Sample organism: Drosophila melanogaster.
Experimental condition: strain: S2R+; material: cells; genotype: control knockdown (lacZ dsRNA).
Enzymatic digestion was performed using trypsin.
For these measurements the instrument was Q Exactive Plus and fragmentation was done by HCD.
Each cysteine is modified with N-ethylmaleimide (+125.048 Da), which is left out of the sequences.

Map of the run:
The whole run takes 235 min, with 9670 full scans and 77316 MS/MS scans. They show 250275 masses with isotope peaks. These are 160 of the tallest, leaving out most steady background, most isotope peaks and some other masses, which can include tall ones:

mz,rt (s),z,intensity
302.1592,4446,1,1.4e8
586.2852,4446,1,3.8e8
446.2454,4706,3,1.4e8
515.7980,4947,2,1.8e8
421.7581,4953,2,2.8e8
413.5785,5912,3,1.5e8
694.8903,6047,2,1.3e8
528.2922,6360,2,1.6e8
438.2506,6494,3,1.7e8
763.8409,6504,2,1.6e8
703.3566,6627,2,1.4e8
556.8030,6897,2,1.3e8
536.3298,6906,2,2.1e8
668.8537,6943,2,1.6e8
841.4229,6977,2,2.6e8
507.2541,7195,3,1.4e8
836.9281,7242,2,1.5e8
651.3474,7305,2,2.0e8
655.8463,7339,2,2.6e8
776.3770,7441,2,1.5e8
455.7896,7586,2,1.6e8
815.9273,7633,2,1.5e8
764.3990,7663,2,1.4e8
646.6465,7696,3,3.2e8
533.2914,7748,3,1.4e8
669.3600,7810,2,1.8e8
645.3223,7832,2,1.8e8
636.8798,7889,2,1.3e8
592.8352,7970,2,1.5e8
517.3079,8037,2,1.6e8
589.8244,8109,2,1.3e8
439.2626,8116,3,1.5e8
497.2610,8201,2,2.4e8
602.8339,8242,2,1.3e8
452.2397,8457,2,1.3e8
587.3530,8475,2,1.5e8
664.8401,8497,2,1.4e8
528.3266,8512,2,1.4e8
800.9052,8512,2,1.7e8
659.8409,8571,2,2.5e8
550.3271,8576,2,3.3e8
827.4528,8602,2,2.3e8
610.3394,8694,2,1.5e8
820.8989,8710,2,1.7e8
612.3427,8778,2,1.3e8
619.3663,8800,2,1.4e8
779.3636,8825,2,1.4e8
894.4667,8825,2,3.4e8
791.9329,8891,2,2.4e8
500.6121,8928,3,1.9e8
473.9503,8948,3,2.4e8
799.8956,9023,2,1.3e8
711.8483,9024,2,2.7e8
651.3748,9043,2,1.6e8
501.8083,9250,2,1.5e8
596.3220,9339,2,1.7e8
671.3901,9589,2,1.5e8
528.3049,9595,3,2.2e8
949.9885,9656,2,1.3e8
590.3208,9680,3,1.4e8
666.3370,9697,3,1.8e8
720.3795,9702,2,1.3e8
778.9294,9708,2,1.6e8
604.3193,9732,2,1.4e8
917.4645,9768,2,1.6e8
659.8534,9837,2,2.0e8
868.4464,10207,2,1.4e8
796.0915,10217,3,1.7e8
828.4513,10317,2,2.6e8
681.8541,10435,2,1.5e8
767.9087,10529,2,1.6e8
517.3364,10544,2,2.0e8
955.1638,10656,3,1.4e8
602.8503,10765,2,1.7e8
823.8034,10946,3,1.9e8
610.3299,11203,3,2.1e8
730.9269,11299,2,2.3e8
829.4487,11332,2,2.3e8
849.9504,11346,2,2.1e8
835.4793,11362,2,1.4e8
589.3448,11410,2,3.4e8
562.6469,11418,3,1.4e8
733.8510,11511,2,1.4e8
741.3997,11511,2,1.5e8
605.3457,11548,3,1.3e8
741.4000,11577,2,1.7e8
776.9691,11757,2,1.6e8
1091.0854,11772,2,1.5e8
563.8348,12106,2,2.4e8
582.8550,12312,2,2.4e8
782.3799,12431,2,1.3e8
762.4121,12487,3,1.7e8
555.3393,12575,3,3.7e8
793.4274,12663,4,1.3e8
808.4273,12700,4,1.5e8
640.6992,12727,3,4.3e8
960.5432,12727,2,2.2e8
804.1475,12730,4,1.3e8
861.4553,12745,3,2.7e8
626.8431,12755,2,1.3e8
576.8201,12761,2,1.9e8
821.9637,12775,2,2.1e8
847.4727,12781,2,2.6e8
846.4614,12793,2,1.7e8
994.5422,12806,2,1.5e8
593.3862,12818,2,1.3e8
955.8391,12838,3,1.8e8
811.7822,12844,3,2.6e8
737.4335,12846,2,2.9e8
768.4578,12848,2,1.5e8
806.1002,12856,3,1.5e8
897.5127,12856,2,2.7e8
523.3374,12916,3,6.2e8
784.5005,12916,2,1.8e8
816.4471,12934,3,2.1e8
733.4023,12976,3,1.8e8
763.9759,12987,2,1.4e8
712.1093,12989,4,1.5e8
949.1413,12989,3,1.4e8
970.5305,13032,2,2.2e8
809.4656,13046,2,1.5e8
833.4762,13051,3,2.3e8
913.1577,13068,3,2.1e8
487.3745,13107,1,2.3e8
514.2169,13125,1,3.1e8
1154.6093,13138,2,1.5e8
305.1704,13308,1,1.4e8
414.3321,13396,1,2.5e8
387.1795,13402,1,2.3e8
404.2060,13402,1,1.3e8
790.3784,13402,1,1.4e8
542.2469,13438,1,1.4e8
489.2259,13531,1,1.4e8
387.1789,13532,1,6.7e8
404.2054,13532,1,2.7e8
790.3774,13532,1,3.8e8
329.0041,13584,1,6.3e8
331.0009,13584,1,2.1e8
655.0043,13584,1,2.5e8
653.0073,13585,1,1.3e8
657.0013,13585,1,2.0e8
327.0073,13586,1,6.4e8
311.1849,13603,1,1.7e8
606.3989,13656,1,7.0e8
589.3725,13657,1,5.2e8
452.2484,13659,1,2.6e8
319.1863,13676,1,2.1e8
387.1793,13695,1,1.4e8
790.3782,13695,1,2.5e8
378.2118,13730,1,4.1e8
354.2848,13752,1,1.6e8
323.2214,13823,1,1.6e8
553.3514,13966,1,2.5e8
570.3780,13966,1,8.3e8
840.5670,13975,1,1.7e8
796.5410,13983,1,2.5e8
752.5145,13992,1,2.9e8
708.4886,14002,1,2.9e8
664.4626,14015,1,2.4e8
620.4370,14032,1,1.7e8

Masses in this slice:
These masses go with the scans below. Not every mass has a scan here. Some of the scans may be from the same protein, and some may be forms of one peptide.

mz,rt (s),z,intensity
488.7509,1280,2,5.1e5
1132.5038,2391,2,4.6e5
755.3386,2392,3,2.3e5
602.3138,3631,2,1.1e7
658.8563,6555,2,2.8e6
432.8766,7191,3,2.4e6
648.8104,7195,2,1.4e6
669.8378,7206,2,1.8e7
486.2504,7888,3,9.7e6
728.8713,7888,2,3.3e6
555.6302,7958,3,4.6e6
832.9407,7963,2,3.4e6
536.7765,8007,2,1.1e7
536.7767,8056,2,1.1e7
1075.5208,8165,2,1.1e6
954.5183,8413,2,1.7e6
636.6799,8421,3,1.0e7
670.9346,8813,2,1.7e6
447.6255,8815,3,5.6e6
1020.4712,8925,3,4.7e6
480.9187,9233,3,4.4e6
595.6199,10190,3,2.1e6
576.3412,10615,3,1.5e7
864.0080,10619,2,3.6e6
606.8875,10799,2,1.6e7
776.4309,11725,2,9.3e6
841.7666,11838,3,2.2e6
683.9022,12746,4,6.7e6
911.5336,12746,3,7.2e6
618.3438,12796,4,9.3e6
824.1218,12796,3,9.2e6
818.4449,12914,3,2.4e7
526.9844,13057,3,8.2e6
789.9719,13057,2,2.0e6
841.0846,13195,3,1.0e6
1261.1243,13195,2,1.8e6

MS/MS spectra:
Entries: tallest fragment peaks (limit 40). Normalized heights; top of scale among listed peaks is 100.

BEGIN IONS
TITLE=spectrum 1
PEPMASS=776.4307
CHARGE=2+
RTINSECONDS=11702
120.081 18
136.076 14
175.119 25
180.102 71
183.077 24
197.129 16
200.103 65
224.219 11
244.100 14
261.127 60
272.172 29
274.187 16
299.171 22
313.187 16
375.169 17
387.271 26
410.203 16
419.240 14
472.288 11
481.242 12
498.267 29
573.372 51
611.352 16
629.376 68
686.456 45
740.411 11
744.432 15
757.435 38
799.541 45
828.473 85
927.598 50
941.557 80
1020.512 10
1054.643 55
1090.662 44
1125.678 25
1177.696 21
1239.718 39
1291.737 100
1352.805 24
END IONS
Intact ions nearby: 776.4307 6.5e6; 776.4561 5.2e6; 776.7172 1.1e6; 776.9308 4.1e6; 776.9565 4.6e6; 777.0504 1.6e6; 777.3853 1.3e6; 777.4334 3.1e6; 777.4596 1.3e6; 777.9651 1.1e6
Peptide call: LM(+15.99)NSYQLLSVIVR (confidence 0.99)
Protein: Protein purity of essence (poe, Q9VLT5)
Interpreted peaks:
y11: 1291.737
b2: 261.127
y5: 573.372
y8: 927.598
y7: 799.541
y6: 686.456
y9: 1090.662
y3: 387.271
y1: 175.119
y10: 1177.696
b3: 375.169
y2: 274.187
b2-CH4SO: 197.129
precursor-CH4SO^2+: 744.432
immonium Y: 136.076
Probably mixed in: AQLNALLAQPIFPR (2+), giving b2 200.103, y2 272.172, b3 313.187, y3 419.240, b5 498.267, b6 611.352, y5 629.376, y6 757.435, y7 828.473, y8 941.557, y9 1054.643, y10 1125.678, y11 1239.718, y12 1352.805

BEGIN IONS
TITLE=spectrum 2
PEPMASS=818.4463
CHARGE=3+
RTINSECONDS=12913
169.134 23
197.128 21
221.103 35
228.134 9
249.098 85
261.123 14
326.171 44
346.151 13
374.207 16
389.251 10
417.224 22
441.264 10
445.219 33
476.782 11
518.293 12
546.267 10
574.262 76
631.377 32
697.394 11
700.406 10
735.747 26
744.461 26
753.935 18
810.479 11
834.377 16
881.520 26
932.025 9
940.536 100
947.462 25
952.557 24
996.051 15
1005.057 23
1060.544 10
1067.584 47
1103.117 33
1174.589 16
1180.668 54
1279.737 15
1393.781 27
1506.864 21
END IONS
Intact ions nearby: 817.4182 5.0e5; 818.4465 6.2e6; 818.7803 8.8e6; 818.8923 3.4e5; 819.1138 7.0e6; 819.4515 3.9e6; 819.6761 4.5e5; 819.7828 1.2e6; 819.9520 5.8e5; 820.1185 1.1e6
Peptide call: (-17.03)-QHPVEPYILNVIDAHIIELTR (confidence 0.99)
Protein: Protein purity of essence (poe, Q9VLT5)
Interpreted peaks:
y16^2+: 940.536
b2: 249.098
b5: 574.262
y10: 1180.668
y9: 1067.584
PVE internal: 326.171
a2: 221.103
y19^2+: 1103.117
b4: 445.219
y5: 631.377
y12: 1393.781
y6: 744.461
y7: 881.520
y19^3+: 735.747
b8: 947.462
y8: 952.557
PV-CO internal: 169.134
y17^2+: 1005.057
a4: 417.224
PV internal: 197.128
y13: 1506.864
y13^2+: 753.935
b10: 1174.589
PYI internal: 374.207
b7: 834.377
y11: 1279.737
y17-H2O^2+: 996.051
PY internal: 261.123
b3: 346.151
y4: 518.293
y12^2+: 697.394
y8^2+: 476.782
y14^2+: 810.479
y7^2+: 441.264
a5: 546.267
PYILNV internal: 700.406
y3: 389.251
b9: 1060.544
y16-NH3^2+: 932.025
LN internal: 228.134

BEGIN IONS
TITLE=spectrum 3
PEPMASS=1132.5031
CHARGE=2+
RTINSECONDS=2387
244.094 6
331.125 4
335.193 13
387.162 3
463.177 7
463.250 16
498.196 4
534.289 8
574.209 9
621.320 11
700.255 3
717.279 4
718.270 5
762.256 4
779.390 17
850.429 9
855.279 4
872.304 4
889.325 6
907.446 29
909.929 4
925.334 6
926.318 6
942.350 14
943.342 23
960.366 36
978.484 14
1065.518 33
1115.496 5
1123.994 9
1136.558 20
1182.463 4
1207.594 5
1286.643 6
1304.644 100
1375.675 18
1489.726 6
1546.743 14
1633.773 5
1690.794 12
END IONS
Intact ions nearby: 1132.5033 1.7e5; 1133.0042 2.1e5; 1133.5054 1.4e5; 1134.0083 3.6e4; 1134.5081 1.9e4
Peptide call: NESDQGSGNAPAASAGAGTSAGASTK (confidence 0.99)
Protein: Protein purity of essence (poe, Q9VLT5)
Interpreted peaks:
y16: 1304.644
b10: 960.366
y13: 1065.518
y11: 907.446
b10-NH3: 943.342
y14: 1136.558
y17: 1375.675
y9: 779.390
y5: 463.250
y12: 978.484
y19: 1546.743
b10-H2O: 942.350
y3: 335.193
y21: 1690.794
y7: 621.320
b5: 574.209
y10: 850.429
precursor-NH3^2+: 1123.994
y6: 534.289
y16-H2O: 1286.643
b2: 244.094
b9: 889.325
y18: 1489.726
b7: 718.270
y20: 1633.773
y15: 1207.594
b9-NH3: 872.304
b3: 331.125
y22^2+: 909.929
b13-NH3: 1182.463
b7-H2O: 700.255

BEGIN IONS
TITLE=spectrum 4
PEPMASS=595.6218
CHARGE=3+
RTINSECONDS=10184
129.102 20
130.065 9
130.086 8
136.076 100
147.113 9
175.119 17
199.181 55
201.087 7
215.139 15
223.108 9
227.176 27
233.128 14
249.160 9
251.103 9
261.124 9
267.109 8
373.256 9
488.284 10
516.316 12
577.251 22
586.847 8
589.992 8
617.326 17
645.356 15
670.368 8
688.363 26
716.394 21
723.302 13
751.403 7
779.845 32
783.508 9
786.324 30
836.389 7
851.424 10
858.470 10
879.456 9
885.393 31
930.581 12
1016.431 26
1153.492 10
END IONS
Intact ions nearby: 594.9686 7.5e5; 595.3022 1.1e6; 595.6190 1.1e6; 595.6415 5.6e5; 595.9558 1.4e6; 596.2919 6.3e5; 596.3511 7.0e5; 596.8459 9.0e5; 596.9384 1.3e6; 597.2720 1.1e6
Peptide call: LLLYEHMVGYCYR (confidence 0.99)
Protein: Protein purity of essence (poe, Q9VLT5)
Interpreted peaks:
immonium Y: 136.076
a2: 199.181
y11^2+: 779.845
y6: 885.393
y5: 786.324
b2: 227.176
y7: 1016.431
y8^2+: 577.251
y1: 175.119
y10^2+: 723.302
y8: 1153.492
EH internal: 267.109
y12^2+: 836.389

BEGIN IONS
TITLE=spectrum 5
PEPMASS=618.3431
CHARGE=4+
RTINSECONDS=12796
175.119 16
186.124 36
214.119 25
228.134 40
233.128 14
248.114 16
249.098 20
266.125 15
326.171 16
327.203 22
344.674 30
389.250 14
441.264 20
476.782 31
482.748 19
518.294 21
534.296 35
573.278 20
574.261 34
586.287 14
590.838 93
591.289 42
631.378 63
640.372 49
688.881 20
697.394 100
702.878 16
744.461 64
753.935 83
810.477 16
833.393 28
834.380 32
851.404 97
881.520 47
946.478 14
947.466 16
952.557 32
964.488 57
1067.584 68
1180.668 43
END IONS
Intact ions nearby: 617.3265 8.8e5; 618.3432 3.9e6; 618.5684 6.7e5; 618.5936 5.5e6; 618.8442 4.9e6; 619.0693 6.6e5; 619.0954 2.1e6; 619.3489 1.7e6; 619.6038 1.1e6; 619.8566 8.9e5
Compared with scan 2, the neutral mass is about 17.03 Da heavier. Recurring here: scan 2's y7^2+, y8, y8^2+, y9, y10, y12^2+, y13^2+ and y14^2+. Shifted by that mass: scan 2's b2 to 266.125, b5 to 591.289, b7 to 851.404, b8 to 964.488.
Peptide call: QHPVEPYILNVIDAHIIELTR (confidence 0.99)
Protein: Protein purity of essence (poe, Q9VLT5)
Interpreted peaks:
y12^2+: 697.394
b7: 851.404
y10^2+: 590.838
y13^2+: 753.935
y9: 1067.584
y6: 744.461
y5: 631.378
b8: 964.488
y11^2+: 640.372
y7: 881.520
y10: 1180.668
b5: 591.289
LN internal: 228.134
y3-H2O^2+: 186.124
y9^2+: 534.296
b5-NH3: 574.261
b7-NH3: 834.380
y8: 952.557
y8^2+: 476.782
b6^2+: 344.674
b7-H2O: 833.393
NV internal: 214.119
LNV internal: 327.203
y4: 518.294
b2-NH3: 249.098
y7^2+: 441.264
y12-NH3^2+: 688.881
b5-H2O: 573.278
b8^2+: 482.748
b2-H2O: 248.114
y14^2+: 810.477
PVE internal: 326.171
b8-NH3: 947.466
y1: 175.119
b2: 266.125
y3: 389.250
PVEPY internal: 586.287
b8-H2O: 946.478

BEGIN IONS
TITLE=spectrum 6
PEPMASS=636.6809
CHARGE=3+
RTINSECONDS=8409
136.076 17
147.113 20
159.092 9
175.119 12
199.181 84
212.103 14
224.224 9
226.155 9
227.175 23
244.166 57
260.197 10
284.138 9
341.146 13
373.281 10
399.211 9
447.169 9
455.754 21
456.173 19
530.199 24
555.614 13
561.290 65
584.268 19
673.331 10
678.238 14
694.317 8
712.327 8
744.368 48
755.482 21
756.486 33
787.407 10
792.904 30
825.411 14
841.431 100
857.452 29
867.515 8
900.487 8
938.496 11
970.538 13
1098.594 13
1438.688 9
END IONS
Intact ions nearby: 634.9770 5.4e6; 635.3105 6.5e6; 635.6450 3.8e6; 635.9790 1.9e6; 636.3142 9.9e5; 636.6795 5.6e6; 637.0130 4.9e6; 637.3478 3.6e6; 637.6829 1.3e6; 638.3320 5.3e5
Peptide call: LLPNEDKQLIANEWPK (confidence 0.99)
Protein: Protein purity of essence (poe, Q9VLT5)
Interpreted peaks:
y14^2+: 841.431
a2: 199.181
y14^3+: 561.290
y2: 244.166
y6: 744.368
y13^2+: 792.904
y7: 857.452
b2: 227.175
y1: 147.113
PNED internal: 456.173
PNEDK internal: 584.268
PN internal: 212.103
y8: 970.538
PNE internal: 341.146
y9: 1098.594
b8: 938.496
y5: 673.331
y2-H2O: 226.155
immonium W: 159.092
WP internal: 284.138
PNEDKQ internal: 712.327

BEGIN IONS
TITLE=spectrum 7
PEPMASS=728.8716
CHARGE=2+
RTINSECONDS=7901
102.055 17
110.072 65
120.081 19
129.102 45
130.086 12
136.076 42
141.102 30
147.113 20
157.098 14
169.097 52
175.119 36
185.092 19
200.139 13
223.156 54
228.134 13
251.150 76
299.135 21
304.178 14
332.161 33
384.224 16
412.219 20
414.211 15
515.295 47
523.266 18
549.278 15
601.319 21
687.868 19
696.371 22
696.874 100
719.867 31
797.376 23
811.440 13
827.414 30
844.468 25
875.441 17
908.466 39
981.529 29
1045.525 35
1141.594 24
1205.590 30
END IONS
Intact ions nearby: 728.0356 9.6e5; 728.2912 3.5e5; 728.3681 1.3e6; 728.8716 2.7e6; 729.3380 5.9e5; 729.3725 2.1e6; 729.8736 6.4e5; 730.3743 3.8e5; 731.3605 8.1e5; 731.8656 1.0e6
Peptide call: SPNLHSLM(+15.99)WSIR (confidence 0.90)
Protein: Protein purity of essence (poe, Q9VLT5)
Interpreted peaks:
precursor-CH4SO^2+: 696.874
immonium H: 110.072
y7: 908.466
y1: 175.119
y8: 1045.525
precursor-H2O^2+: 719.867
y8-CH4SO: 981.529
y7-CH4SO: 844.468
b3: 299.135
b4: 412.219
b2: 185.092
y8^2+: 523.266
a4: 384.224
b5: 549.278
a2: 157.098

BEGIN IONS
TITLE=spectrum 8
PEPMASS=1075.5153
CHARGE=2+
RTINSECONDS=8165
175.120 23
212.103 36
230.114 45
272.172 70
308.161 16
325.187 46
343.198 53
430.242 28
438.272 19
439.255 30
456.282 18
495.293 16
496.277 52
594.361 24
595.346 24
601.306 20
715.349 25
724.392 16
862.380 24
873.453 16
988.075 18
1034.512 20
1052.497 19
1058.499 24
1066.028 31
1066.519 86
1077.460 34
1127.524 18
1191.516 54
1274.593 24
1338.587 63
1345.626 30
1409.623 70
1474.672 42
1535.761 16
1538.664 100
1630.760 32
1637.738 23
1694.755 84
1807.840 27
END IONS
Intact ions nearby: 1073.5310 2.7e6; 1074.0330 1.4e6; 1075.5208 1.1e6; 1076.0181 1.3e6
Peptide call: QTILGVEAFNSQM(+15.99)NGNGTPR (confidence 0.99)
Protein: Protein purity of essence (poe, Q9VLT5)
Interpreted peaks:
y14: 1538.664
precursor-H2O^2+: 1066.519
y16: 1694.755
y13: 1409.623
y2: 272.172
y12: 1338.587
y11: 1191.516
b3: 343.198
b5-NH3: 496.277
b3-H2O: 325.187
b2: 230.114
y14-CH4SO: 1474.672
b2-H2O: 212.103
y16-CH4SO: 1630.760
y13-CH4SO: 1345.626
b4-NH3: 439.255
y4: 430.242
y17: 1807.840
y7: 715.349
y12-CH4SO: 1274.593
b6-NH3: 595.346
y8: 862.380
b6-H2O: 594.361
y15: 1637.738
y1: 175.120
y6: 601.306
b4-H2O: 438.272
y11-CH4SO: 1127.524
b4: 456.282
b7-NH3: 724.392
b5-H2O: 495.293

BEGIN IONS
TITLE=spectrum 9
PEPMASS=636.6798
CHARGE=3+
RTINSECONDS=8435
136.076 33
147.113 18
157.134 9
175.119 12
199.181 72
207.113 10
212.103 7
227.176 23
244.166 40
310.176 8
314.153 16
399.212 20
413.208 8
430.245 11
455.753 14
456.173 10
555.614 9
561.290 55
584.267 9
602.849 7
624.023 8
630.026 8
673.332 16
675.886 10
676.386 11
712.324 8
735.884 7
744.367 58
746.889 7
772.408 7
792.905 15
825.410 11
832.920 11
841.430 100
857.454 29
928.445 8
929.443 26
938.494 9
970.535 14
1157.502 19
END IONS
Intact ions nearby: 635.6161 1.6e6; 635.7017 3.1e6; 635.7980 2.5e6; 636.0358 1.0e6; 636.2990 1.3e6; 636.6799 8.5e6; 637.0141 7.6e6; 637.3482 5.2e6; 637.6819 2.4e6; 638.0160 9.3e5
The same precursor as scan 6 and at about the same time. Shared peaks include that scan's y2, y5, y6, y7, y8, y13^2+, y14^2+ and y14^3+.
Peptide call: LLPNEDKQLIANEWPK (confidence 0.99)
Protein: Protein purity of essence (poe, Q9VLT5)
Interpreted peaks:
y14^2+: 841.430
a2: 199.181
y6: 744.367
y14^3+: 561.290
y2: 244.166
y7: 857.454
b2: 227.176
y1: 147.113
y5: 673.332
y13^2+: 792.905
y8: 970.535
y3: 430.245
PNED internal: 456.173
y3-NH3^2+: 207.113
b8: 938.494
PNEDK internal: 584.267
PNEDKQ internal: 712.324
PN internal: 212.103
y12^2+: 735.884

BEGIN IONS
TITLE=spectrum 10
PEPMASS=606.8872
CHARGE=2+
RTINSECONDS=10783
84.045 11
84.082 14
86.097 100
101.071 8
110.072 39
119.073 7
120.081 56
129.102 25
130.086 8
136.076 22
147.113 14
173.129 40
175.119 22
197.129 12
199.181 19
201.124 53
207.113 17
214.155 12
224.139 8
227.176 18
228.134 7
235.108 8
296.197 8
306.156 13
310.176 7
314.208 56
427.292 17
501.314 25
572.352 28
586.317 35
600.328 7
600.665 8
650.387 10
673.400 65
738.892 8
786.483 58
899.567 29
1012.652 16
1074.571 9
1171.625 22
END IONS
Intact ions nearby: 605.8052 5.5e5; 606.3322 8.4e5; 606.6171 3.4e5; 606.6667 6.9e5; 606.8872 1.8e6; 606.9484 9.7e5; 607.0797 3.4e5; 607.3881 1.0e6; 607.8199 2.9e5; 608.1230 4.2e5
Peptide call: SILLLTAGGVIR (confidence 0.99)
Protein: Protein purity of essence (poe, Q9VLT5)
Interpreted peaks:
immonium L/I: 86.097
y7: 673.400
y8: 786.483
b3: 314.208
b2: 201.124
a2: 173.129
y9: 899.567
y6: 572.352
y5: 501.314
y1: 175.119
IL-CO internal: 199.181
IL internal: 227.176
b4: 427.292
y10: 1012.652
b3-H2O: 296.197

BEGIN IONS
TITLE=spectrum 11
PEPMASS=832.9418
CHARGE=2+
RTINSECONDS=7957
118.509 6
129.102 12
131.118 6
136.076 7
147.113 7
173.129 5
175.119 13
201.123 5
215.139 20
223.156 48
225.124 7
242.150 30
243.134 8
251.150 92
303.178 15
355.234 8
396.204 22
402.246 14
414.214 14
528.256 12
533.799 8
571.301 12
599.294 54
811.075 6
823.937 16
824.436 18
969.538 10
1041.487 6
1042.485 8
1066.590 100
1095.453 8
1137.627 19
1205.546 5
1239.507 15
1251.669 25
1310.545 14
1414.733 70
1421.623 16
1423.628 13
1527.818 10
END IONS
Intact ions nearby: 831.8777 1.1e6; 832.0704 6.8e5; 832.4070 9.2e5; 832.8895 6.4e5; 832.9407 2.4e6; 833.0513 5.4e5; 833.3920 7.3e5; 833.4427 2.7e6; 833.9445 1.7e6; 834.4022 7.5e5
Peptide call: HLYNAPPELLDQVR (confidence 0.99)
Protein: Protein purity of essence (poe, Q9VLT5)
Interpreted peaks:
y9: 1066.590
b2: 251.150
y12: 1414.733
b5: 599.294
a2: 223.156
y11: 1251.669
b3-H2O: 396.204
EL-CO internal: 215.139
y10: 1137.627
precursor-NH3^2+: 824.436
precursor-H2O^2+: 823.937
b3: 414.214
y3: 402.246
y1: 175.119
b4: 528.256
a5: 571.301
y8: 969.538
y13: 1527.818
y9^2+: 533.799
EL internal: 243.134
EL-H2O internal: 225.124
immonium Y: 136.076

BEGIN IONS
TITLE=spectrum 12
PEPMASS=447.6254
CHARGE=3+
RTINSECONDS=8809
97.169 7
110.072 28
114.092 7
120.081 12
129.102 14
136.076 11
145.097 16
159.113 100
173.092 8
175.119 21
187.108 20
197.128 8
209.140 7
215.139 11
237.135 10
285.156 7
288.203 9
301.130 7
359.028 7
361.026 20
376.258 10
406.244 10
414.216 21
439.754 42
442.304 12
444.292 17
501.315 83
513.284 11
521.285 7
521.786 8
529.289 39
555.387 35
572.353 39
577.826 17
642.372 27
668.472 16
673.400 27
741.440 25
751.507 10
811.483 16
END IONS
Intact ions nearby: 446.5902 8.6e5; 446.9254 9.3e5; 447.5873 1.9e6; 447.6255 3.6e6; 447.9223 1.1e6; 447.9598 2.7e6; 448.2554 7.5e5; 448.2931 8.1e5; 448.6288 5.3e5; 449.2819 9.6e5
Relative to scan 10, this peptide measures about 128.09 Da heavier. The peaks in common include scan 10's y1, y5, y6 and y7. Shifted by that mass: scan 10's b3 to 442.304 (b4 here), b4 to 555.387 (b5 here).
Peptide call: KSILLLTAGGVIR (confidence 0.99)
Protein: Protein purity of essence (poe, Q9VLT5)
Interpreted peaks:
y5: 501.315
y6: 572.353
b5: 555.387
y7: 673.400
y1: 175.119
y4: 444.292
b6: 668.472
b4: 442.304
b7-H2O: 751.507
b7-H2O^2+: 376.258
y2: 288.203
AGGV internal: 285.156

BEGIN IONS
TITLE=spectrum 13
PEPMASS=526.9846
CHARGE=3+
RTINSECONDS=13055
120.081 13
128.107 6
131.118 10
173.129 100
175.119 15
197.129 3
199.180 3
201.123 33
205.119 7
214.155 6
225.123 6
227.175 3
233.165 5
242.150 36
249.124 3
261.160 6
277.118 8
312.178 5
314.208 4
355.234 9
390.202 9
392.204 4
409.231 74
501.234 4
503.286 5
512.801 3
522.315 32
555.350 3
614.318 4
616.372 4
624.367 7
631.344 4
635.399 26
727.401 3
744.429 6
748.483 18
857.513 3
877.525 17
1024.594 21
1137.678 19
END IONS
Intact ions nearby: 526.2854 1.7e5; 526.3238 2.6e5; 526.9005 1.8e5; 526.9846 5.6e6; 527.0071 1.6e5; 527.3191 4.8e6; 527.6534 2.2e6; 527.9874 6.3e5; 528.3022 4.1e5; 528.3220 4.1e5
Peptide call: SILQLFELLLPHR (confidence 0.99)
Protein: Protein purity of essence (poe, Q9VLT5)
Interpreted peaks:
a2: 173.129
y3: 409.231
LQ internal: 242.150
b2: 201.123
y4: 522.315
y5: 635.399
y8: 1024.594
y9: 1137.678
y6: 748.483
y7: 877.525
y1: 175.119
immonium F: 120.081
LFE internal: 390.202
ILQ internal: 355.234
FE internal: 277.118
y10-H2O^2+: 624.367
y3^2+: 205.119
LQ-CO internal: 214.155
LF internal: 261.160
LF-CO internal: 233.165
LFEL internal: 503.286
y2: 312.178
y3-NH3: 392.204
b3: 314.208
FE-CO internal: 249.124
IL internal: 227.175
IL-CO internal: 199.180
b5: 555.350
y8^2+: 512.801

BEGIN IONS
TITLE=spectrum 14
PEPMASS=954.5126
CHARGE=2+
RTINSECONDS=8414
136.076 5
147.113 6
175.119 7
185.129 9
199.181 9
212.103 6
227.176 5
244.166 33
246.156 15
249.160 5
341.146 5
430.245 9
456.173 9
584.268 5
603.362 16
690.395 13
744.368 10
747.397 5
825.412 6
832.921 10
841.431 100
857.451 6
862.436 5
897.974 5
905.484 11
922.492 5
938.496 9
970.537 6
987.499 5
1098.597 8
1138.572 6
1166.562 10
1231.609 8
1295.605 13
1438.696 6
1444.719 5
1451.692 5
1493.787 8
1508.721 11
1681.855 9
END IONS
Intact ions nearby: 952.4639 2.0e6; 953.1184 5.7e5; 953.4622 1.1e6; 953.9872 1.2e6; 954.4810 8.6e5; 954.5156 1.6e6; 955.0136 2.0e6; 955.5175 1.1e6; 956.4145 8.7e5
Same neutral mass as scan 9, at another charge and at about the same time. Shared peaks include that scan's b8, y1, y2, y3, y6, y7, y8 and y14^2+.
Peptide call: LLPNEDKQLIANEWPK (confidence 0.99)
Protein: Protein purity of essence (poe, Q9VLT5)
Interpreted peaks:
y14^2+: 841.431
y2: 244.166
y6: 744.368
y3: 430.245
a2: 199.181
y14: 1681.855
PNED internal: 456.173
b8: 938.496
y9: 1098.597
y8: 970.537
y1: 147.113
PN internal: 212.103
y7: 857.451
y15^2+: 897.974
PNEDK internal: 584.268
b2: 227.176
PNE internal: 341.146
Probably mixed in: IALTGGVENM(+15.99)SQSPFIAR (2+), giving y1 175.119, b2 185.129, y2 246.156, y5 603.362, y6 690.395, y8 905.484, y10 1166.562, y11 1295.605, y13 1451.692, y14 1508.721

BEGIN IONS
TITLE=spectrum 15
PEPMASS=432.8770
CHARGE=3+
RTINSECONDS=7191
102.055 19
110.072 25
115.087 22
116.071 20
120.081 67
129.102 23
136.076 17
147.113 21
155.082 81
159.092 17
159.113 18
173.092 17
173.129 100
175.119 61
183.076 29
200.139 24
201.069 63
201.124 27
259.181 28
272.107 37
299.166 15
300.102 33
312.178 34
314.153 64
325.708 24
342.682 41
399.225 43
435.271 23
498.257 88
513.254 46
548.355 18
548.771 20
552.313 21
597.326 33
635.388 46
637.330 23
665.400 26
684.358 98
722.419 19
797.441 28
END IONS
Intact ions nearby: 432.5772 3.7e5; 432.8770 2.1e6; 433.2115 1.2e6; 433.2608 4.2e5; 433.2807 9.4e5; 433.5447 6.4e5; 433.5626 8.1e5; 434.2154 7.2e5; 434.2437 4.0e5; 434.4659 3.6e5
Peptide call: EAACLSVWHR (confidence 0.99)
Protein: Protein purity of essence (poe, Q9VLT5)
Interpreted peaks:
LS-CO internal: 173.129
y5: 684.358
y3: 498.257
y1: 175.119
y7^2+: 513.254
y6^2+: 399.225
y5^2+: 342.682
AC-CO internal: 272.107
y2: 312.178
y4: 597.326
AC internal: 300.102
b2-H2O: 183.076
y6: 797.441
LS internal: 201.124
immonium H: 110.072
y8^2+: 548.771
a1: 102.055
immonium W: 159.092
a2: 173.092
y4^2+: 299.166

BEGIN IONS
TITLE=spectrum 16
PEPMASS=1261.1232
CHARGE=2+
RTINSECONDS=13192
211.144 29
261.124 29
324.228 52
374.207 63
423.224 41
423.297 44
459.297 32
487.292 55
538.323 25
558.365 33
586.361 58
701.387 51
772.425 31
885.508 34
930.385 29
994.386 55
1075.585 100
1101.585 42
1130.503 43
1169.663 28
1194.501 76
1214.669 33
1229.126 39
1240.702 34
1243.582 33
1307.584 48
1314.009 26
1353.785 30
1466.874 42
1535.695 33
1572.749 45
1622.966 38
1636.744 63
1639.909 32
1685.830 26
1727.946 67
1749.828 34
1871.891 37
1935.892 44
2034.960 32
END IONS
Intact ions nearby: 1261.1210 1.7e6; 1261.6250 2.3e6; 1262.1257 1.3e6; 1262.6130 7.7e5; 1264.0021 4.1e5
Peptide call: YPLLVDALTDILSITDM(+15.99)SM(+15.99)YSK (confidence 0.99)
Protein: Protein purity of essence (poe, Q9VLT5)
Interpreted peaks:
y10: 1194.501
b3: 374.207
y14: 1636.744
b5: 586.361
b4: 487.292
y8: 994.386
PLL internal: 324.228
b6: 701.387
y11: 1307.584
y14-CH4SO: 1572.749
PLLV internal: 423.297
y17: 1935.892
y10-CH4SO: 1130.503
b10: 1101.585
precursor-CH4SO^2+: 1229.126
y17-CH4SO: 1871.891
y15: 1749.828
b8: 885.508
y11-CH4SO: 1243.582
y13: 1535.695
a5: 558.365
b11: 1214.669
a4: 459.297
y18: 2034.960
b7: 772.425
b2: 261.124
y8-CH4SO: 930.385
PL internal: 211.144
y15-CH4SO: 1685.830
PLLVD internal: 538.323

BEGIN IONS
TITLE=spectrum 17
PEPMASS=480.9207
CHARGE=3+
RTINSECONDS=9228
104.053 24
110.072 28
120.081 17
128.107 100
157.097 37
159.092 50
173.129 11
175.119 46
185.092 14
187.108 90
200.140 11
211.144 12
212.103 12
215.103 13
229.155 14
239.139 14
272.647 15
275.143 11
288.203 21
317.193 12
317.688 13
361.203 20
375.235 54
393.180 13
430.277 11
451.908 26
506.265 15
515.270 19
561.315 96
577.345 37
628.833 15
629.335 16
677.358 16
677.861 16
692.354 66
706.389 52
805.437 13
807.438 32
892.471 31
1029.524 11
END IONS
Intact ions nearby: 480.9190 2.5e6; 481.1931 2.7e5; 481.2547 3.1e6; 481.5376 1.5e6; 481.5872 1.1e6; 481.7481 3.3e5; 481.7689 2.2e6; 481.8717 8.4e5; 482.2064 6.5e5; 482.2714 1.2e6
Relative to scan 7, the neutral mass is about 15.99 Da lighter. The peaks in common include scan 7's b2 and y1. Moved by the same mass, divided by the ion's charge: that scan's y7 to 892.471, y8 to 1029.524, y8^2+ to 515.270.
Peptide call: SPNLHSLMWSIR (confidence 0.99)
Protein: Protein purity of essence (poe, Q9VLT5)
Interpreted peaks:
y4: 561.315
y5: 692.354
y3: 375.235
immonium W: 159.092
y1: 175.119
a2: 157.097
y7: 892.471
immonium H: 110.072
y11^3+: 451.908
immonium M: 104.053
y2: 288.203
y8^2+: 515.270
y11^2+ isotope: 677.861
y11^2+: 677.358
y10^2+ isotope: 629.335
y8-H2O^2+: 506.265
y10^2+: 628.833
y4-NH3^2+: 272.647
b2: 185.092
y6: 805.437
PN internal: 212.103
b5^2+: 275.143
y8: 1029.524

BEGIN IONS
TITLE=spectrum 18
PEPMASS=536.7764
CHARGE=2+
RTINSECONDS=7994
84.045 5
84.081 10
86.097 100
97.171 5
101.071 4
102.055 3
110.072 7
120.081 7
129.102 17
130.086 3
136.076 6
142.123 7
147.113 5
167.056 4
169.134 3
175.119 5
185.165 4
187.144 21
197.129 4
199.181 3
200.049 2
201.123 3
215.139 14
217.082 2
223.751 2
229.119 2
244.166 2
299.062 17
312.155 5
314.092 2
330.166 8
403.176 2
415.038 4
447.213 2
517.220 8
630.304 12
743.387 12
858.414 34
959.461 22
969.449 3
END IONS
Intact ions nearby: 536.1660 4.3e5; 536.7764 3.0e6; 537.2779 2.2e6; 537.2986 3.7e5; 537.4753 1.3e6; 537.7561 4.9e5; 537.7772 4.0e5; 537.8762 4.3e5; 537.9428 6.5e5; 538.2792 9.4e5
Peptide call: ITDLLNCR (confidence 0.99)
Protein: Protein purity of essence (poe, Q9VLT5)
Interpreted peaks:
immonium L/I: 86.097
y6: 858.414
y7: 959.461
a2: 187.144
b2: 215.139
y4: 630.304
y5: 743.387
b3: 330.166
y3: 517.220
y1: 175.119
b3-H2O: 312.155
b2-H2O: 197.129
DL-CO internal: 201.123
y2: 403.176
TD internal: 217.082
DL internal: 229.119

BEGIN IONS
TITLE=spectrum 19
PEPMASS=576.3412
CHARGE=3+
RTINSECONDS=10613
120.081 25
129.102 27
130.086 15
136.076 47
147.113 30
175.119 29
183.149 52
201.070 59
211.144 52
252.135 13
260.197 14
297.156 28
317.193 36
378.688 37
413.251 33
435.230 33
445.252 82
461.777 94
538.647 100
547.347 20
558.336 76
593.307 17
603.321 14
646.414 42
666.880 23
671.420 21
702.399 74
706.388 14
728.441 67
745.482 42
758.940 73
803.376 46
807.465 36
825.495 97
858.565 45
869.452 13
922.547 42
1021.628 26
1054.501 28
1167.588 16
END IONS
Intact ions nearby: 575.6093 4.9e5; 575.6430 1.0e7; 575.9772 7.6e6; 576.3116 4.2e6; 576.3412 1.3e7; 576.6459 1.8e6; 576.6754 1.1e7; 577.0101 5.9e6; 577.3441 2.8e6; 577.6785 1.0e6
Peptide call: LPLASSHYLVVSSLIK (confidence 0.99)
Protein: Protein purity of essence (poe, Q9VLT5)
Interpreted peaks:
y15^3+: 538.647
y13^2+: 702.399
y14^2+: 758.940
b2: 211.144
a2: 183.149
immonium Y: 136.076
y8: 858.565
y6: 646.414
y7: 745.482
y15^2+: 807.465
b8^2+: 435.230
y1: 147.113
y1-H2O: 129.102
y9: 1021.628
y12^2+: 666.880
y5: 547.347
PLASSH internal: 593.307
y1-NH3: 130.086
y2: 260.197
b7: 706.388
b8: 869.452

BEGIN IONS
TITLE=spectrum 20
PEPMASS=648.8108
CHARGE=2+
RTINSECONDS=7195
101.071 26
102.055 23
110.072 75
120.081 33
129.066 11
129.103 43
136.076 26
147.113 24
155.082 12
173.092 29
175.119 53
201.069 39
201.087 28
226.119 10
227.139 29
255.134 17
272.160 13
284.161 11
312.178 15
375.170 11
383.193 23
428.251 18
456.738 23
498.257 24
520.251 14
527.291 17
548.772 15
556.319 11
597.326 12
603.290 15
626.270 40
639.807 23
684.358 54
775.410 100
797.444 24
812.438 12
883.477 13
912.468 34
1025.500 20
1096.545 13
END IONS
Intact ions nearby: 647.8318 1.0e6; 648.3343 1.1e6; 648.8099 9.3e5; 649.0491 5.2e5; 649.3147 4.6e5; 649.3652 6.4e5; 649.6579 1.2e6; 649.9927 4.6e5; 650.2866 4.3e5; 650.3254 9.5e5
The same neutral mass as scan 15, at another charge and at about the same time. The peaks in common include scan 15's y1, y2, y3, y4, y5, y6 and y8^2+.
Peptide call: EAACLSVWHR (confidence 0.99)
Protein: Protein purity of essence (poe, Q9VLT5)
Interpreted peaks:
immonium H: 110.072
y5: 684.358
y1: 175.119
a2: 173.092
b2: 201.087
y6: 797.444
y3: 498.257
precursor-H2O^2+: 639.807
a1: 102.055
y7: 1025.500
y8^2+: 548.772
y2: 312.178
y8: 1096.545
y4: 597.326

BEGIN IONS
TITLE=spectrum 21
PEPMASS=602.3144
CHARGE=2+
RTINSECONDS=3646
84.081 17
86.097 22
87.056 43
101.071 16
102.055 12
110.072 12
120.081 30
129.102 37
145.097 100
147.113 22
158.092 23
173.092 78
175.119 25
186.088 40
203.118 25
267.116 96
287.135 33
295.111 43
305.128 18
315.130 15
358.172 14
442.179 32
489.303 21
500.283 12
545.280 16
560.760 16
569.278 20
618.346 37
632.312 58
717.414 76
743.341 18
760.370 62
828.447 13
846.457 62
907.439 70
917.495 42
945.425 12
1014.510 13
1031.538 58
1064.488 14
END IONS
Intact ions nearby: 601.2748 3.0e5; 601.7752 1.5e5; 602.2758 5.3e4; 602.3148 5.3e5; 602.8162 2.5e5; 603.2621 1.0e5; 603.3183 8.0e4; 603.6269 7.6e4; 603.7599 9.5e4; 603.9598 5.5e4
Peptide call: TANAEVETQLK (confidence 0.99)
Protein: Protein purity of essence (poe, Q9VLT5)
Interpreted peaks:
a2: 145.097
b2: 173.092
y6: 717.414
y7: 846.457
y9: 1031.538
immonium N: 87.056
y8: 917.495
AN internal: 186.088
y1-H2O: 129.102
y5: 618.346
b3: 287.135
AN-CO internal: 158.092
y1: 147.113
immonium L/I: 86.097
y4: 489.303
immonium K-NH3: 84.081
immonium Q: 101.071
NAE internal: 315.130
b4: 358.172
y9-NH3: 1014.510
y7-H2O: 828.447
immonium E: 102.055

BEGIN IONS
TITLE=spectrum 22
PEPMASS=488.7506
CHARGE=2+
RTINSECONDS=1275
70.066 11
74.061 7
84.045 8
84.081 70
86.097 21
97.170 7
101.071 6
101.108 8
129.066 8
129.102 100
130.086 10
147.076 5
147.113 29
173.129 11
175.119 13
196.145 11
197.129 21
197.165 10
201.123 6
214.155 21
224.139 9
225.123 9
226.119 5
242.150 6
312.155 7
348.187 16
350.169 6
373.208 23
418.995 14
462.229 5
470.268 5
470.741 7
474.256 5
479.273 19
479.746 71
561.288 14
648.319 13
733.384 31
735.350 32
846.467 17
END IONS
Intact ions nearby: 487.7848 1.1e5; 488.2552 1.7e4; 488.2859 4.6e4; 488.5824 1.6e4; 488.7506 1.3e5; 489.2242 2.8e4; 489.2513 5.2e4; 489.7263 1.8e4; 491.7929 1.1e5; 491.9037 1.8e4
Peptide call: QLSSSTPEK (confidence 0.99)
Protein: Protein purity of essence (poe, Q9VLT5)
Interpreted peaks:
y1-H2O: 129.102
precursor-H2O^2+: 479.746
immonium K-NH3: 84.081
y7: 735.350
y1: 147.113
y3: 373.208
immonium L/I: 86.097
a2: 214.155
y5: 561.288
y6: 648.319
immonium P: 70.066
LS-CO internal: 173.129
y1-NH3: 130.086
b2-H2O: 224.139
b2-NH3: 225.123
immonium K: 101.108
immonium E-H2O: 84.045
b3-NH3: 312.155
immonium T: 74.061
b2: 242.150
a1: 101.071
LS internal: 201.123
y4: 474.256

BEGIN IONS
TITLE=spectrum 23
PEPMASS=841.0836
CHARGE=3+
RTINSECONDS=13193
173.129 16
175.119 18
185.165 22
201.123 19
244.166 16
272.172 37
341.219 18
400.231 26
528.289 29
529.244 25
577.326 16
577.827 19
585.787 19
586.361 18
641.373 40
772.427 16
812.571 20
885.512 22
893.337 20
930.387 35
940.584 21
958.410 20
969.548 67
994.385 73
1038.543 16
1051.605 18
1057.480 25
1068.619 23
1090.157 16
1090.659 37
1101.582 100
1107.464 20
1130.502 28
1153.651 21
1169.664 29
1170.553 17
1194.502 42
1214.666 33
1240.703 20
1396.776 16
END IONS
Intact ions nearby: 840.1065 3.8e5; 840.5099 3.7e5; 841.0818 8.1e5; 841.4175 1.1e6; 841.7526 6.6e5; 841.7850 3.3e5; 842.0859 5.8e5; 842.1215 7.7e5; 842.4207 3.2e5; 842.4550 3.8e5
Same neutral mass as scan 16, in a different charge state and at about the same time. Recurring here: scan 16's b5, b7, b8, b10, b11, y8 and y10.
Peptide call: YPLLVDALTDILSITDM(+15.99)SM(+15.99)YSK (confidence 0.90)
Protein: Protein purity of essence (poe, Q9VLT5)
Interpreted peaks:
b10: 1101.582
y8: 994.385
y10: 1194.502
y8-CH4SO: 930.387
b11: 1214.666
y10-CH4SO: 1130.502
b8: 885.512
y7: 893.337
y9: 1107.464
b5: 586.361
b7: 772.427
b13-H2O: 1396.776

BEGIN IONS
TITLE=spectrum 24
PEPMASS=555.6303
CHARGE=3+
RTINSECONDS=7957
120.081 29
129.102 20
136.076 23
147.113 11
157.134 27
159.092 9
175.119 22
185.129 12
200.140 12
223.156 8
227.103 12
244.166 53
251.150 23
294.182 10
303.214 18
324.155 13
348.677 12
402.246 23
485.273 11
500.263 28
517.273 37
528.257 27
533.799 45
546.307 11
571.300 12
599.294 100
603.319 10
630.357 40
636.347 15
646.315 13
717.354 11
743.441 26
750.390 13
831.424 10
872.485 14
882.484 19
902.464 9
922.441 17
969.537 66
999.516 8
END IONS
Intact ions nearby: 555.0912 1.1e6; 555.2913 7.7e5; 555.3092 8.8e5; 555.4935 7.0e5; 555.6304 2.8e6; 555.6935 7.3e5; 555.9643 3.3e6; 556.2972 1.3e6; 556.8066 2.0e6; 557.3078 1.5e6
Same neutral mass as scan 11, at another charge and at about the same time. Shared peaks include scan 11's b2, b4, b5, y1, y3, y8 and y9^2+.
Peptide call: HLYNAPPELLDQVR (confidence 0.99)
Protein: Protein purity of essence (poe, Q9VLT5)
Interpreted peaks:
b5: 599.294
y8: 969.537
y9^2+: 533.799
y5: 630.357
y4: 517.273
a4: 500.263
b4: 528.257
y6: 743.441
b2: 251.150
immonium Y: 136.076
y3: 402.246
y1: 175.119
b8: 922.441
y7: 872.485
PPE internal: 324.155
a5: 571.300
PE internal: 227.103
b6^2+: 348.677
y8^2+: 485.273
a2: 223.156

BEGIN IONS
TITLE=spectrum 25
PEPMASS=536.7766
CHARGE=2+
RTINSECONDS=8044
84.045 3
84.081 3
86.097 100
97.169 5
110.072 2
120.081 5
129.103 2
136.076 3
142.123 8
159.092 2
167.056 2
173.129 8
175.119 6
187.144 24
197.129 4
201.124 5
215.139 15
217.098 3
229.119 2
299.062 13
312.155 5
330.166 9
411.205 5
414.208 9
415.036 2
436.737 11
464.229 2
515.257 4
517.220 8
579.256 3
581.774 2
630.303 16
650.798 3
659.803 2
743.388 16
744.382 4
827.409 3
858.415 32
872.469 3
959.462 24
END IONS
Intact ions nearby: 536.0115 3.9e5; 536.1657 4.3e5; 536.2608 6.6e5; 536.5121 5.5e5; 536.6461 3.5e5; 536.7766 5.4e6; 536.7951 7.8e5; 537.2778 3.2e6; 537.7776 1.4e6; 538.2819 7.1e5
Same precursor as scan 18. Shared peaks include scan 18's b2, b3, y1, y3, y4, y5, y6 and y7.
Peptide call: ITDLLNCR (confidence 0.99)
Protein: Protein purity of essence (poe, Q9VLT5)
Interpreted peaks:
immonium L/I: 86.097
y6: 858.415
y7: 959.462
a2: 187.144
y5: 743.388
y4: 630.303
b2: 215.139
b3: 330.166
y3: 517.220
y1: 175.119
b3-H2O: 312.155
DL-CO internal: 201.124
b2-H2O: 197.129
DL internal: 229.119

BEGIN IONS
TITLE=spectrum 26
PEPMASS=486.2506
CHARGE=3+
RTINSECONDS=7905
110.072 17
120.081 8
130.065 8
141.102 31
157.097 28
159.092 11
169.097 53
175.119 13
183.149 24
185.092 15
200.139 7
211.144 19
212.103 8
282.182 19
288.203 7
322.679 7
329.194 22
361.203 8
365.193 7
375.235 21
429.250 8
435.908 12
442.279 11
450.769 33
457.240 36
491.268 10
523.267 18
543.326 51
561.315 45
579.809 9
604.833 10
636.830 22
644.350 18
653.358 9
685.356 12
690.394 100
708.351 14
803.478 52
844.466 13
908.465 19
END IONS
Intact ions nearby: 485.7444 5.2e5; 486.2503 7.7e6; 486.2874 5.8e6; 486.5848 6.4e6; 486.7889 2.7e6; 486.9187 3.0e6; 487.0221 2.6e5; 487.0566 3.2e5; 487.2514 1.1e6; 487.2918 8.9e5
Same neutral mass as scan 7, in a different charge state and at about the same time. Recurring here: scan 7's b2, y1, y7 and y8^2+.
Peptide call: SPNLHSLM(+15.99)WSIR (confidence 0.99)
Protein: Protein purity of essence (poe, Q9VLT5)
Interpreted peaks:
y4: 561.315
y11^3+: 457.240
a2: 157.097
y10^2+: 636.830
y3: 375.235
y7: 908.465
y8^2+: 523.267
y5-CH4SO: 644.350
immonium H: 110.072
b2: 185.092
y5: 708.351
y1: 175.119
y7-CH4SO: 844.466
y11^2+: 685.356
immonium W: 159.092
y10-CH4SO^2+: 604.833
y8-CH4SO^2+: 491.268
y9^2+: 579.809
y11-CH4SO^2+: 653.358
NLH internal: 365.193
y2: 288.203
Probably mixed in: APIFTIPGR (2+), giving b2 169.097, b3 282.182, y3 329.194, b4 429.250, y4 442.279, y5 543.326, y6 690.394, y7 803.478

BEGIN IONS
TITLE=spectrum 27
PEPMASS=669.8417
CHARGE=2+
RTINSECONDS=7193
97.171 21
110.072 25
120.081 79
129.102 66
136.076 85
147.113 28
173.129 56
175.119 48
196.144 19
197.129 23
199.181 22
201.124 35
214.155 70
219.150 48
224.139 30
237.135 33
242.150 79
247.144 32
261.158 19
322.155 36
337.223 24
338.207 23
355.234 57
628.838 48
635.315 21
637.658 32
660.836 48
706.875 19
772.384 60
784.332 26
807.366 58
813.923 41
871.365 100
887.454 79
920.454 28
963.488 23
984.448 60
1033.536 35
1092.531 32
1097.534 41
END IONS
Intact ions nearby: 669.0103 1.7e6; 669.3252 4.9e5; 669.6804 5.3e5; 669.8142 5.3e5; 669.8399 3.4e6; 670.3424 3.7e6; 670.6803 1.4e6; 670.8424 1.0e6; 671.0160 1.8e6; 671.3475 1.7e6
Peptide call: QLLISSM(+15.99)LDM(+15.99)R (confidence 0.99)
Protein: Protein purity of essence (poe, Q9VLT5)
Interpreted peaks:
y7: 871.365
b2: 242.150
a2: 214.155
b7-NH3: 772.384
y8: 984.448
y7-CH4SO: 807.366
b3: 355.234
IS-CO internal: 173.129
y1: 175.119
precursor-H2O^2+: 660.836
y9: 1097.534
y2: 322.155
IS internal: 201.124
y9-CH4SO: 1033.536
b2-H2O: 224.139
y8-CH4SO: 920.454
y6: 784.332
b3-H2O: 337.223
b3-NH3: 338.207

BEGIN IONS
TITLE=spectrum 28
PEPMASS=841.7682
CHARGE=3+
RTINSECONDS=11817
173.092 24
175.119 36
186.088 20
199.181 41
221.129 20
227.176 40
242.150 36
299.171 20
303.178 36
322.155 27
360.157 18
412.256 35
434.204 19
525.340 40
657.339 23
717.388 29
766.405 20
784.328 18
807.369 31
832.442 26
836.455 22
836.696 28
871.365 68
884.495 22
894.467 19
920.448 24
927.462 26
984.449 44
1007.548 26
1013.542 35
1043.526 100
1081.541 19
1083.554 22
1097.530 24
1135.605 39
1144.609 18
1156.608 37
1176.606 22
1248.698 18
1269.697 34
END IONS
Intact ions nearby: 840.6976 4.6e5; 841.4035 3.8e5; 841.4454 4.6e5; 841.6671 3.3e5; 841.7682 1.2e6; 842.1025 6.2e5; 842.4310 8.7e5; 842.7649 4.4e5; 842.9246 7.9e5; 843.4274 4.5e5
Relative to scan 27, this peptide measures about 1184.61 Da heavier. Recurring here: that scan's y1, y2, y6, y7, y8 and y9.
Peptide call: TANAEVETQLKQLLISSM(+15.99)LDM(+15.99)R (confidence 0.90)
Protein: Protein purity of essence (poe, Q9VLT5)
Interpreted peaks:
y7: 871.365
y8: 984.449
y1: 175.119
y7-CH4SO: 807.369
y2: 322.155
y9: 1097.530
y8-CH4SO: 920.448
b2: 173.092
b12^2+: 657.339
y18^2+: 1083.554
y6: 784.328

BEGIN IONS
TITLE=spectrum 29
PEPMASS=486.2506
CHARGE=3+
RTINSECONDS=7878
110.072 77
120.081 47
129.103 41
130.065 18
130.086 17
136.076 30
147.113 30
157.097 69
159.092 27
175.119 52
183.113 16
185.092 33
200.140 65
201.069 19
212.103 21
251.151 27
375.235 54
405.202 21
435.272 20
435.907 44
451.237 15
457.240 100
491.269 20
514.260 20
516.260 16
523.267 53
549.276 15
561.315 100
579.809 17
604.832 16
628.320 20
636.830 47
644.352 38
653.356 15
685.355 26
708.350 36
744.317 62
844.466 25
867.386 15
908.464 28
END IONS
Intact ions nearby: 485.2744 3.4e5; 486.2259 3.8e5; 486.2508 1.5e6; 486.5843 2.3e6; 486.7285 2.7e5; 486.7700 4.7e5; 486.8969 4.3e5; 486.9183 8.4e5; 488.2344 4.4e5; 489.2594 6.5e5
The same precursor as scan 26 and at about the same time. Recurring here: scan 26's y4, y5, y7, y8^2+, y9^2+, y10^2+, y11^2+ and y11^3+.
Peptide call: SPNLHSLM(+15.99)WSIR (confidence 0.99)
Protein: Protein purity of essence (poe, Q9VLT5)
Interpreted peaks:
y11^3+: 457.240
y4: 561.315
immonium H: 110.072
a2: 157.097
y3: 375.235
y8^2+: 523.267
y1: 175.119
y10^2+: 636.830
y5-CH4SO: 644.352
y5: 708.350
b2: 185.092
y7: 908.464
immonium W: 159.092
LH internal: 251.151
y11^2+: 685.355
y7-CH4SO: 844.466
PN internal: 212.103
y8-H2O^2+: 514.260
y8-CH4SO^2+: 491.269
y10-NH3^2+: 628.320
y9^2+: 579.809
y10-CH4SO^2+: 604.832
y11-CH4SO^2+: 653.356
b5: 549.276

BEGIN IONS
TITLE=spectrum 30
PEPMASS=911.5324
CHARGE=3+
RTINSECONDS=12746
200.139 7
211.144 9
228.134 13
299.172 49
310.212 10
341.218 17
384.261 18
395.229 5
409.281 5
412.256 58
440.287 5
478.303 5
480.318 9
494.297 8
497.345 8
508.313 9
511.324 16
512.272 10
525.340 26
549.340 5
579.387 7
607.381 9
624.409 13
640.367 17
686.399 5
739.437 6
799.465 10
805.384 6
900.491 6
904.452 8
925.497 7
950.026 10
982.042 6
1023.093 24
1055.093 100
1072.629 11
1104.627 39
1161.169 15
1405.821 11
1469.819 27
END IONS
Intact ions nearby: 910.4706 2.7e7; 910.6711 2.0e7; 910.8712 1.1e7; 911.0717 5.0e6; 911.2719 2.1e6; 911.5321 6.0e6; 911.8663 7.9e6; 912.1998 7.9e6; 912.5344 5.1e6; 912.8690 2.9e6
Peptide call: ALNLIVPIVSDKPAIM(+15.99)LELHAAFLK (confidence 0.90)
Protein: Protein purity of essence (poe, Q9VLT5)
Interpreted peaks:
y19^2+: 1055.093
b4: 412.256
b3: 299.172
y20^2+: 1104.627
y13: 1469.819
b5: 525.340
y19-CH4SO^2+: 1023.093
a4: 384.261
PIVSDK internal: 640.367
LNL internal: 341.218
y21^2+: 1161.169
b6: 624.409
LN internal: 228.134
y13-CH4SO: 1405.821
y20-CH4SO^2+: 1072.629
IVP internal: 310.212
PIVSD internal: 512.272
y14^2+: 799.465
y17^2+: 950.026
b6-NH3: 607.381
b5-NH3: 508.313
PI internal: 211.144
a5: 497.345
LN-CO internal: 200.139
y16^2+: 900.491
y5: 549.340
NLIV internal: 440.287
b4-NH3: 395.229
y4: 478.303
VPIV internal: 409.281
y6: 686.399

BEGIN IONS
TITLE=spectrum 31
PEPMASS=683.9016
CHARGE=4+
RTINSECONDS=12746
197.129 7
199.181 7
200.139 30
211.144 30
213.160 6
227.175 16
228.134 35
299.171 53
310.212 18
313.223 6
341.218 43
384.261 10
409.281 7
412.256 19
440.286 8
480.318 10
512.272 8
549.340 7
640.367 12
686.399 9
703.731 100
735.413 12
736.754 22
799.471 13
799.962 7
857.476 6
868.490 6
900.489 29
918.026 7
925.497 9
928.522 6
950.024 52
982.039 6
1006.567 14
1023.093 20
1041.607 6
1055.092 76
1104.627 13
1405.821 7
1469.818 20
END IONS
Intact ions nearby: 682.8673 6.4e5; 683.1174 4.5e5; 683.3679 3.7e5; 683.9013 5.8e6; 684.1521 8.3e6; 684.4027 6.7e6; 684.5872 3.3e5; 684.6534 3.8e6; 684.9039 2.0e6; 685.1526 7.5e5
The same neutral mass as scan 30, at another charge and at about the same time. Shared peaks include that scan's b4, y5, y6, y13, y16^2+, y17^2+, y19^2+ and y20^2+.
Peptide call: ALNLIVPIVSDKPAIM(+15.99)LELHAAFLK (confidence 0.99)
Protein: Protein purity of essence (poe, Q9VLT5)
Interpreted peaks:
y19^3+: 703.731
y19^2+: 1055.092
b3: 299.171
y17^2+: 950.024
LNL internal: 341.218
LN internal: 228.134
PI internal: 211.144
LN-CO internal: 200.139
y16^2+: 900.489
y20^3+: 736.754
y13: 1469.818
y19-CH4SO^2+: 1023.093
b4: 412.256
IVP internal: 310.212
LI internal: 227.175
y18^2+: 1006.567
y20^2+: 1104.627
y13^2+: 735.413
PIVSDK internal: 640.367
a4: 384.261
y6: 686.399
PIVSD internal: 512.272
NLIV internal: 440.286
y17-CH4SO^2+: 918.026
y13-CH4SO: 1405.821
VP internal: 197.129
VPIV internal: 409.281
y5: 549.340
LI-CO internal: 199.181
y9: 1041.607
IV internal: 213.160
y8: 928.522
y16-CH4SO^2+: 868.490

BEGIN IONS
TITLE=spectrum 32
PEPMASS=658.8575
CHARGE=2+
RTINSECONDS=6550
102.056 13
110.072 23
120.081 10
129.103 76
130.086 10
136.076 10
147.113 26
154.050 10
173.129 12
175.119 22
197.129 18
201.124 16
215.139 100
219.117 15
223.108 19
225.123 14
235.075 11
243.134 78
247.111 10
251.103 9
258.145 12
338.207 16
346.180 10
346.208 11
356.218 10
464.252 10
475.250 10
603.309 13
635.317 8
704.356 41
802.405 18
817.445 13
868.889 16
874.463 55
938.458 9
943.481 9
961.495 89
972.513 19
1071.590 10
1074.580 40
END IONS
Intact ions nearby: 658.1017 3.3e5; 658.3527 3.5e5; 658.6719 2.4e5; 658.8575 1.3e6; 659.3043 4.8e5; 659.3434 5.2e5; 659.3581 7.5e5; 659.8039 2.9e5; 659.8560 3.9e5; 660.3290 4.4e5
Peptide call: EILSGLTQEAQK (confidence 0.99)
Protein: Protein purity of essence (poe, Q9VLT5)
Interpreted peaks:
a2: 215.139
y9: 961.495
b2: 243.134
y1-H2O: 129.103
y8: 874.463
y6: 704.356
y10: 1074.580
y1: 147.113
LS internal: 201.124
b3-H2O: 338.207
b2-H2O: 225.123
y7: 817.445
a1: 102.056
y5: 603.309
LS-CO internal: 173.129
y2-NH3: 258.145
y3: 346.208
y4: 475.250
b3: 356.218
y1-NH3: 130.086
y9-H2O: 943.481

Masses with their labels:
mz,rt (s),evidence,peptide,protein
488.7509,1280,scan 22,QLSSSTPEK,poe
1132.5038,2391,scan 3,NESDQGSGNAPAASAGAGTSAGASTK,poe
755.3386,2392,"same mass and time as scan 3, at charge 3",NESDQGSGNAPAASAGAGTSAGASTK,poe
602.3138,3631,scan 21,TANAEVETQLK,poe
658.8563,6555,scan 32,EILSGLTQEAQK,poe
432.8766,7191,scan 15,EAACLSVWHR,poe
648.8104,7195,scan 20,EAACLSVWHR,poe
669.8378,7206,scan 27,QLLISSM(+15.99)LDM(+15.99)R,poe
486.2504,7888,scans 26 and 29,SPNLHSLM(+15.99)WSIR,poe
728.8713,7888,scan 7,SPNLHSLM(+15.99)WSIR,poe
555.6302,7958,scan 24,HLYNAPPELLDQVR,poe
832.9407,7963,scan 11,HLYNAPPELLDQVR,poe
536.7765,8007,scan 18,ITDLLNCR,poe
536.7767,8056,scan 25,ITDLLNCR,poe
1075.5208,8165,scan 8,QTILGVEAFNSQM(+15.99)NGNGTPR,poe
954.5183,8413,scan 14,LLPNEDKQLIANEWPK,poe
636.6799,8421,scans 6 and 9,LLPNEDKQLIANEWPK,poe
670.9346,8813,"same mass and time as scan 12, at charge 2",KSILLLTAGGVIR,poe
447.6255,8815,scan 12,KSILLLTAGGVIR,poe
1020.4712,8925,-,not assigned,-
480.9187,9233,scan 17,SPNLHSLMWSIR,poe
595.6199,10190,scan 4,LLLYEHMVGYCYR,poe
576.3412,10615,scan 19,LPLASSHYLVVSSLIK,poe
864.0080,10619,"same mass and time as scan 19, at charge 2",LPLASSHYLVVSSLIK,poe
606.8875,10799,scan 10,SILLLTAGGVIR,poe
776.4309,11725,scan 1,LM(+15.99)NSYQLLSVIVR,poe
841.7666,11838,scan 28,TANAEVETQLKQLLISSM(+15.99)LDM(+15.99)R,poe
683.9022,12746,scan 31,ALNLIVPIVSDKPAIM(+15.99)LELHAAFLK,poe
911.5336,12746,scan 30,ALNLIVPIVSDKPAIM(+15.99)LELHAAFLK,poe
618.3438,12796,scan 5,QHPVEPYILNVIDAHIIELTR,poe
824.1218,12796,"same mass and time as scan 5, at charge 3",QHPVEPYILNVIDAHIIELTR,poe
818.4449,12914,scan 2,(-17.03)-QHPVEPYILNVIDAHIIELTR,poe
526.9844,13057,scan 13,SILQLFELLLPHR,poe
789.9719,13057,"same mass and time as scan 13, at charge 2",SILQLFELLLPHR,poe
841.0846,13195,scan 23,YPLLVDALTDILSITDM(+15.99)SM(+15.99)YSK,poe
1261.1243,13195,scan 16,YPLLVDALTDILSITDM(+15.99)SM(+15.99)YSK,poe

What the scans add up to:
- Scans 1, 2, 3, 4, 5, 6, 7, 8, 9, 10, 11, 12, 13, 14, 15, 16, 17, 18, 19, 20, 21, 22, 23, 24, 25, 26, 27, 28, 29, 30, 31 and 32: 21 peptides of Protein purity of essence (poe, Q9VLT5). These scans cover residues 673-698, 772-781, 825-837, 872-885, 900-907, 973-994, 1037-1064, 1092-1111, 1203-1215, 1221-1270, 1283-1303, 1319-1353 and 1367-1391 of its 5322 residues.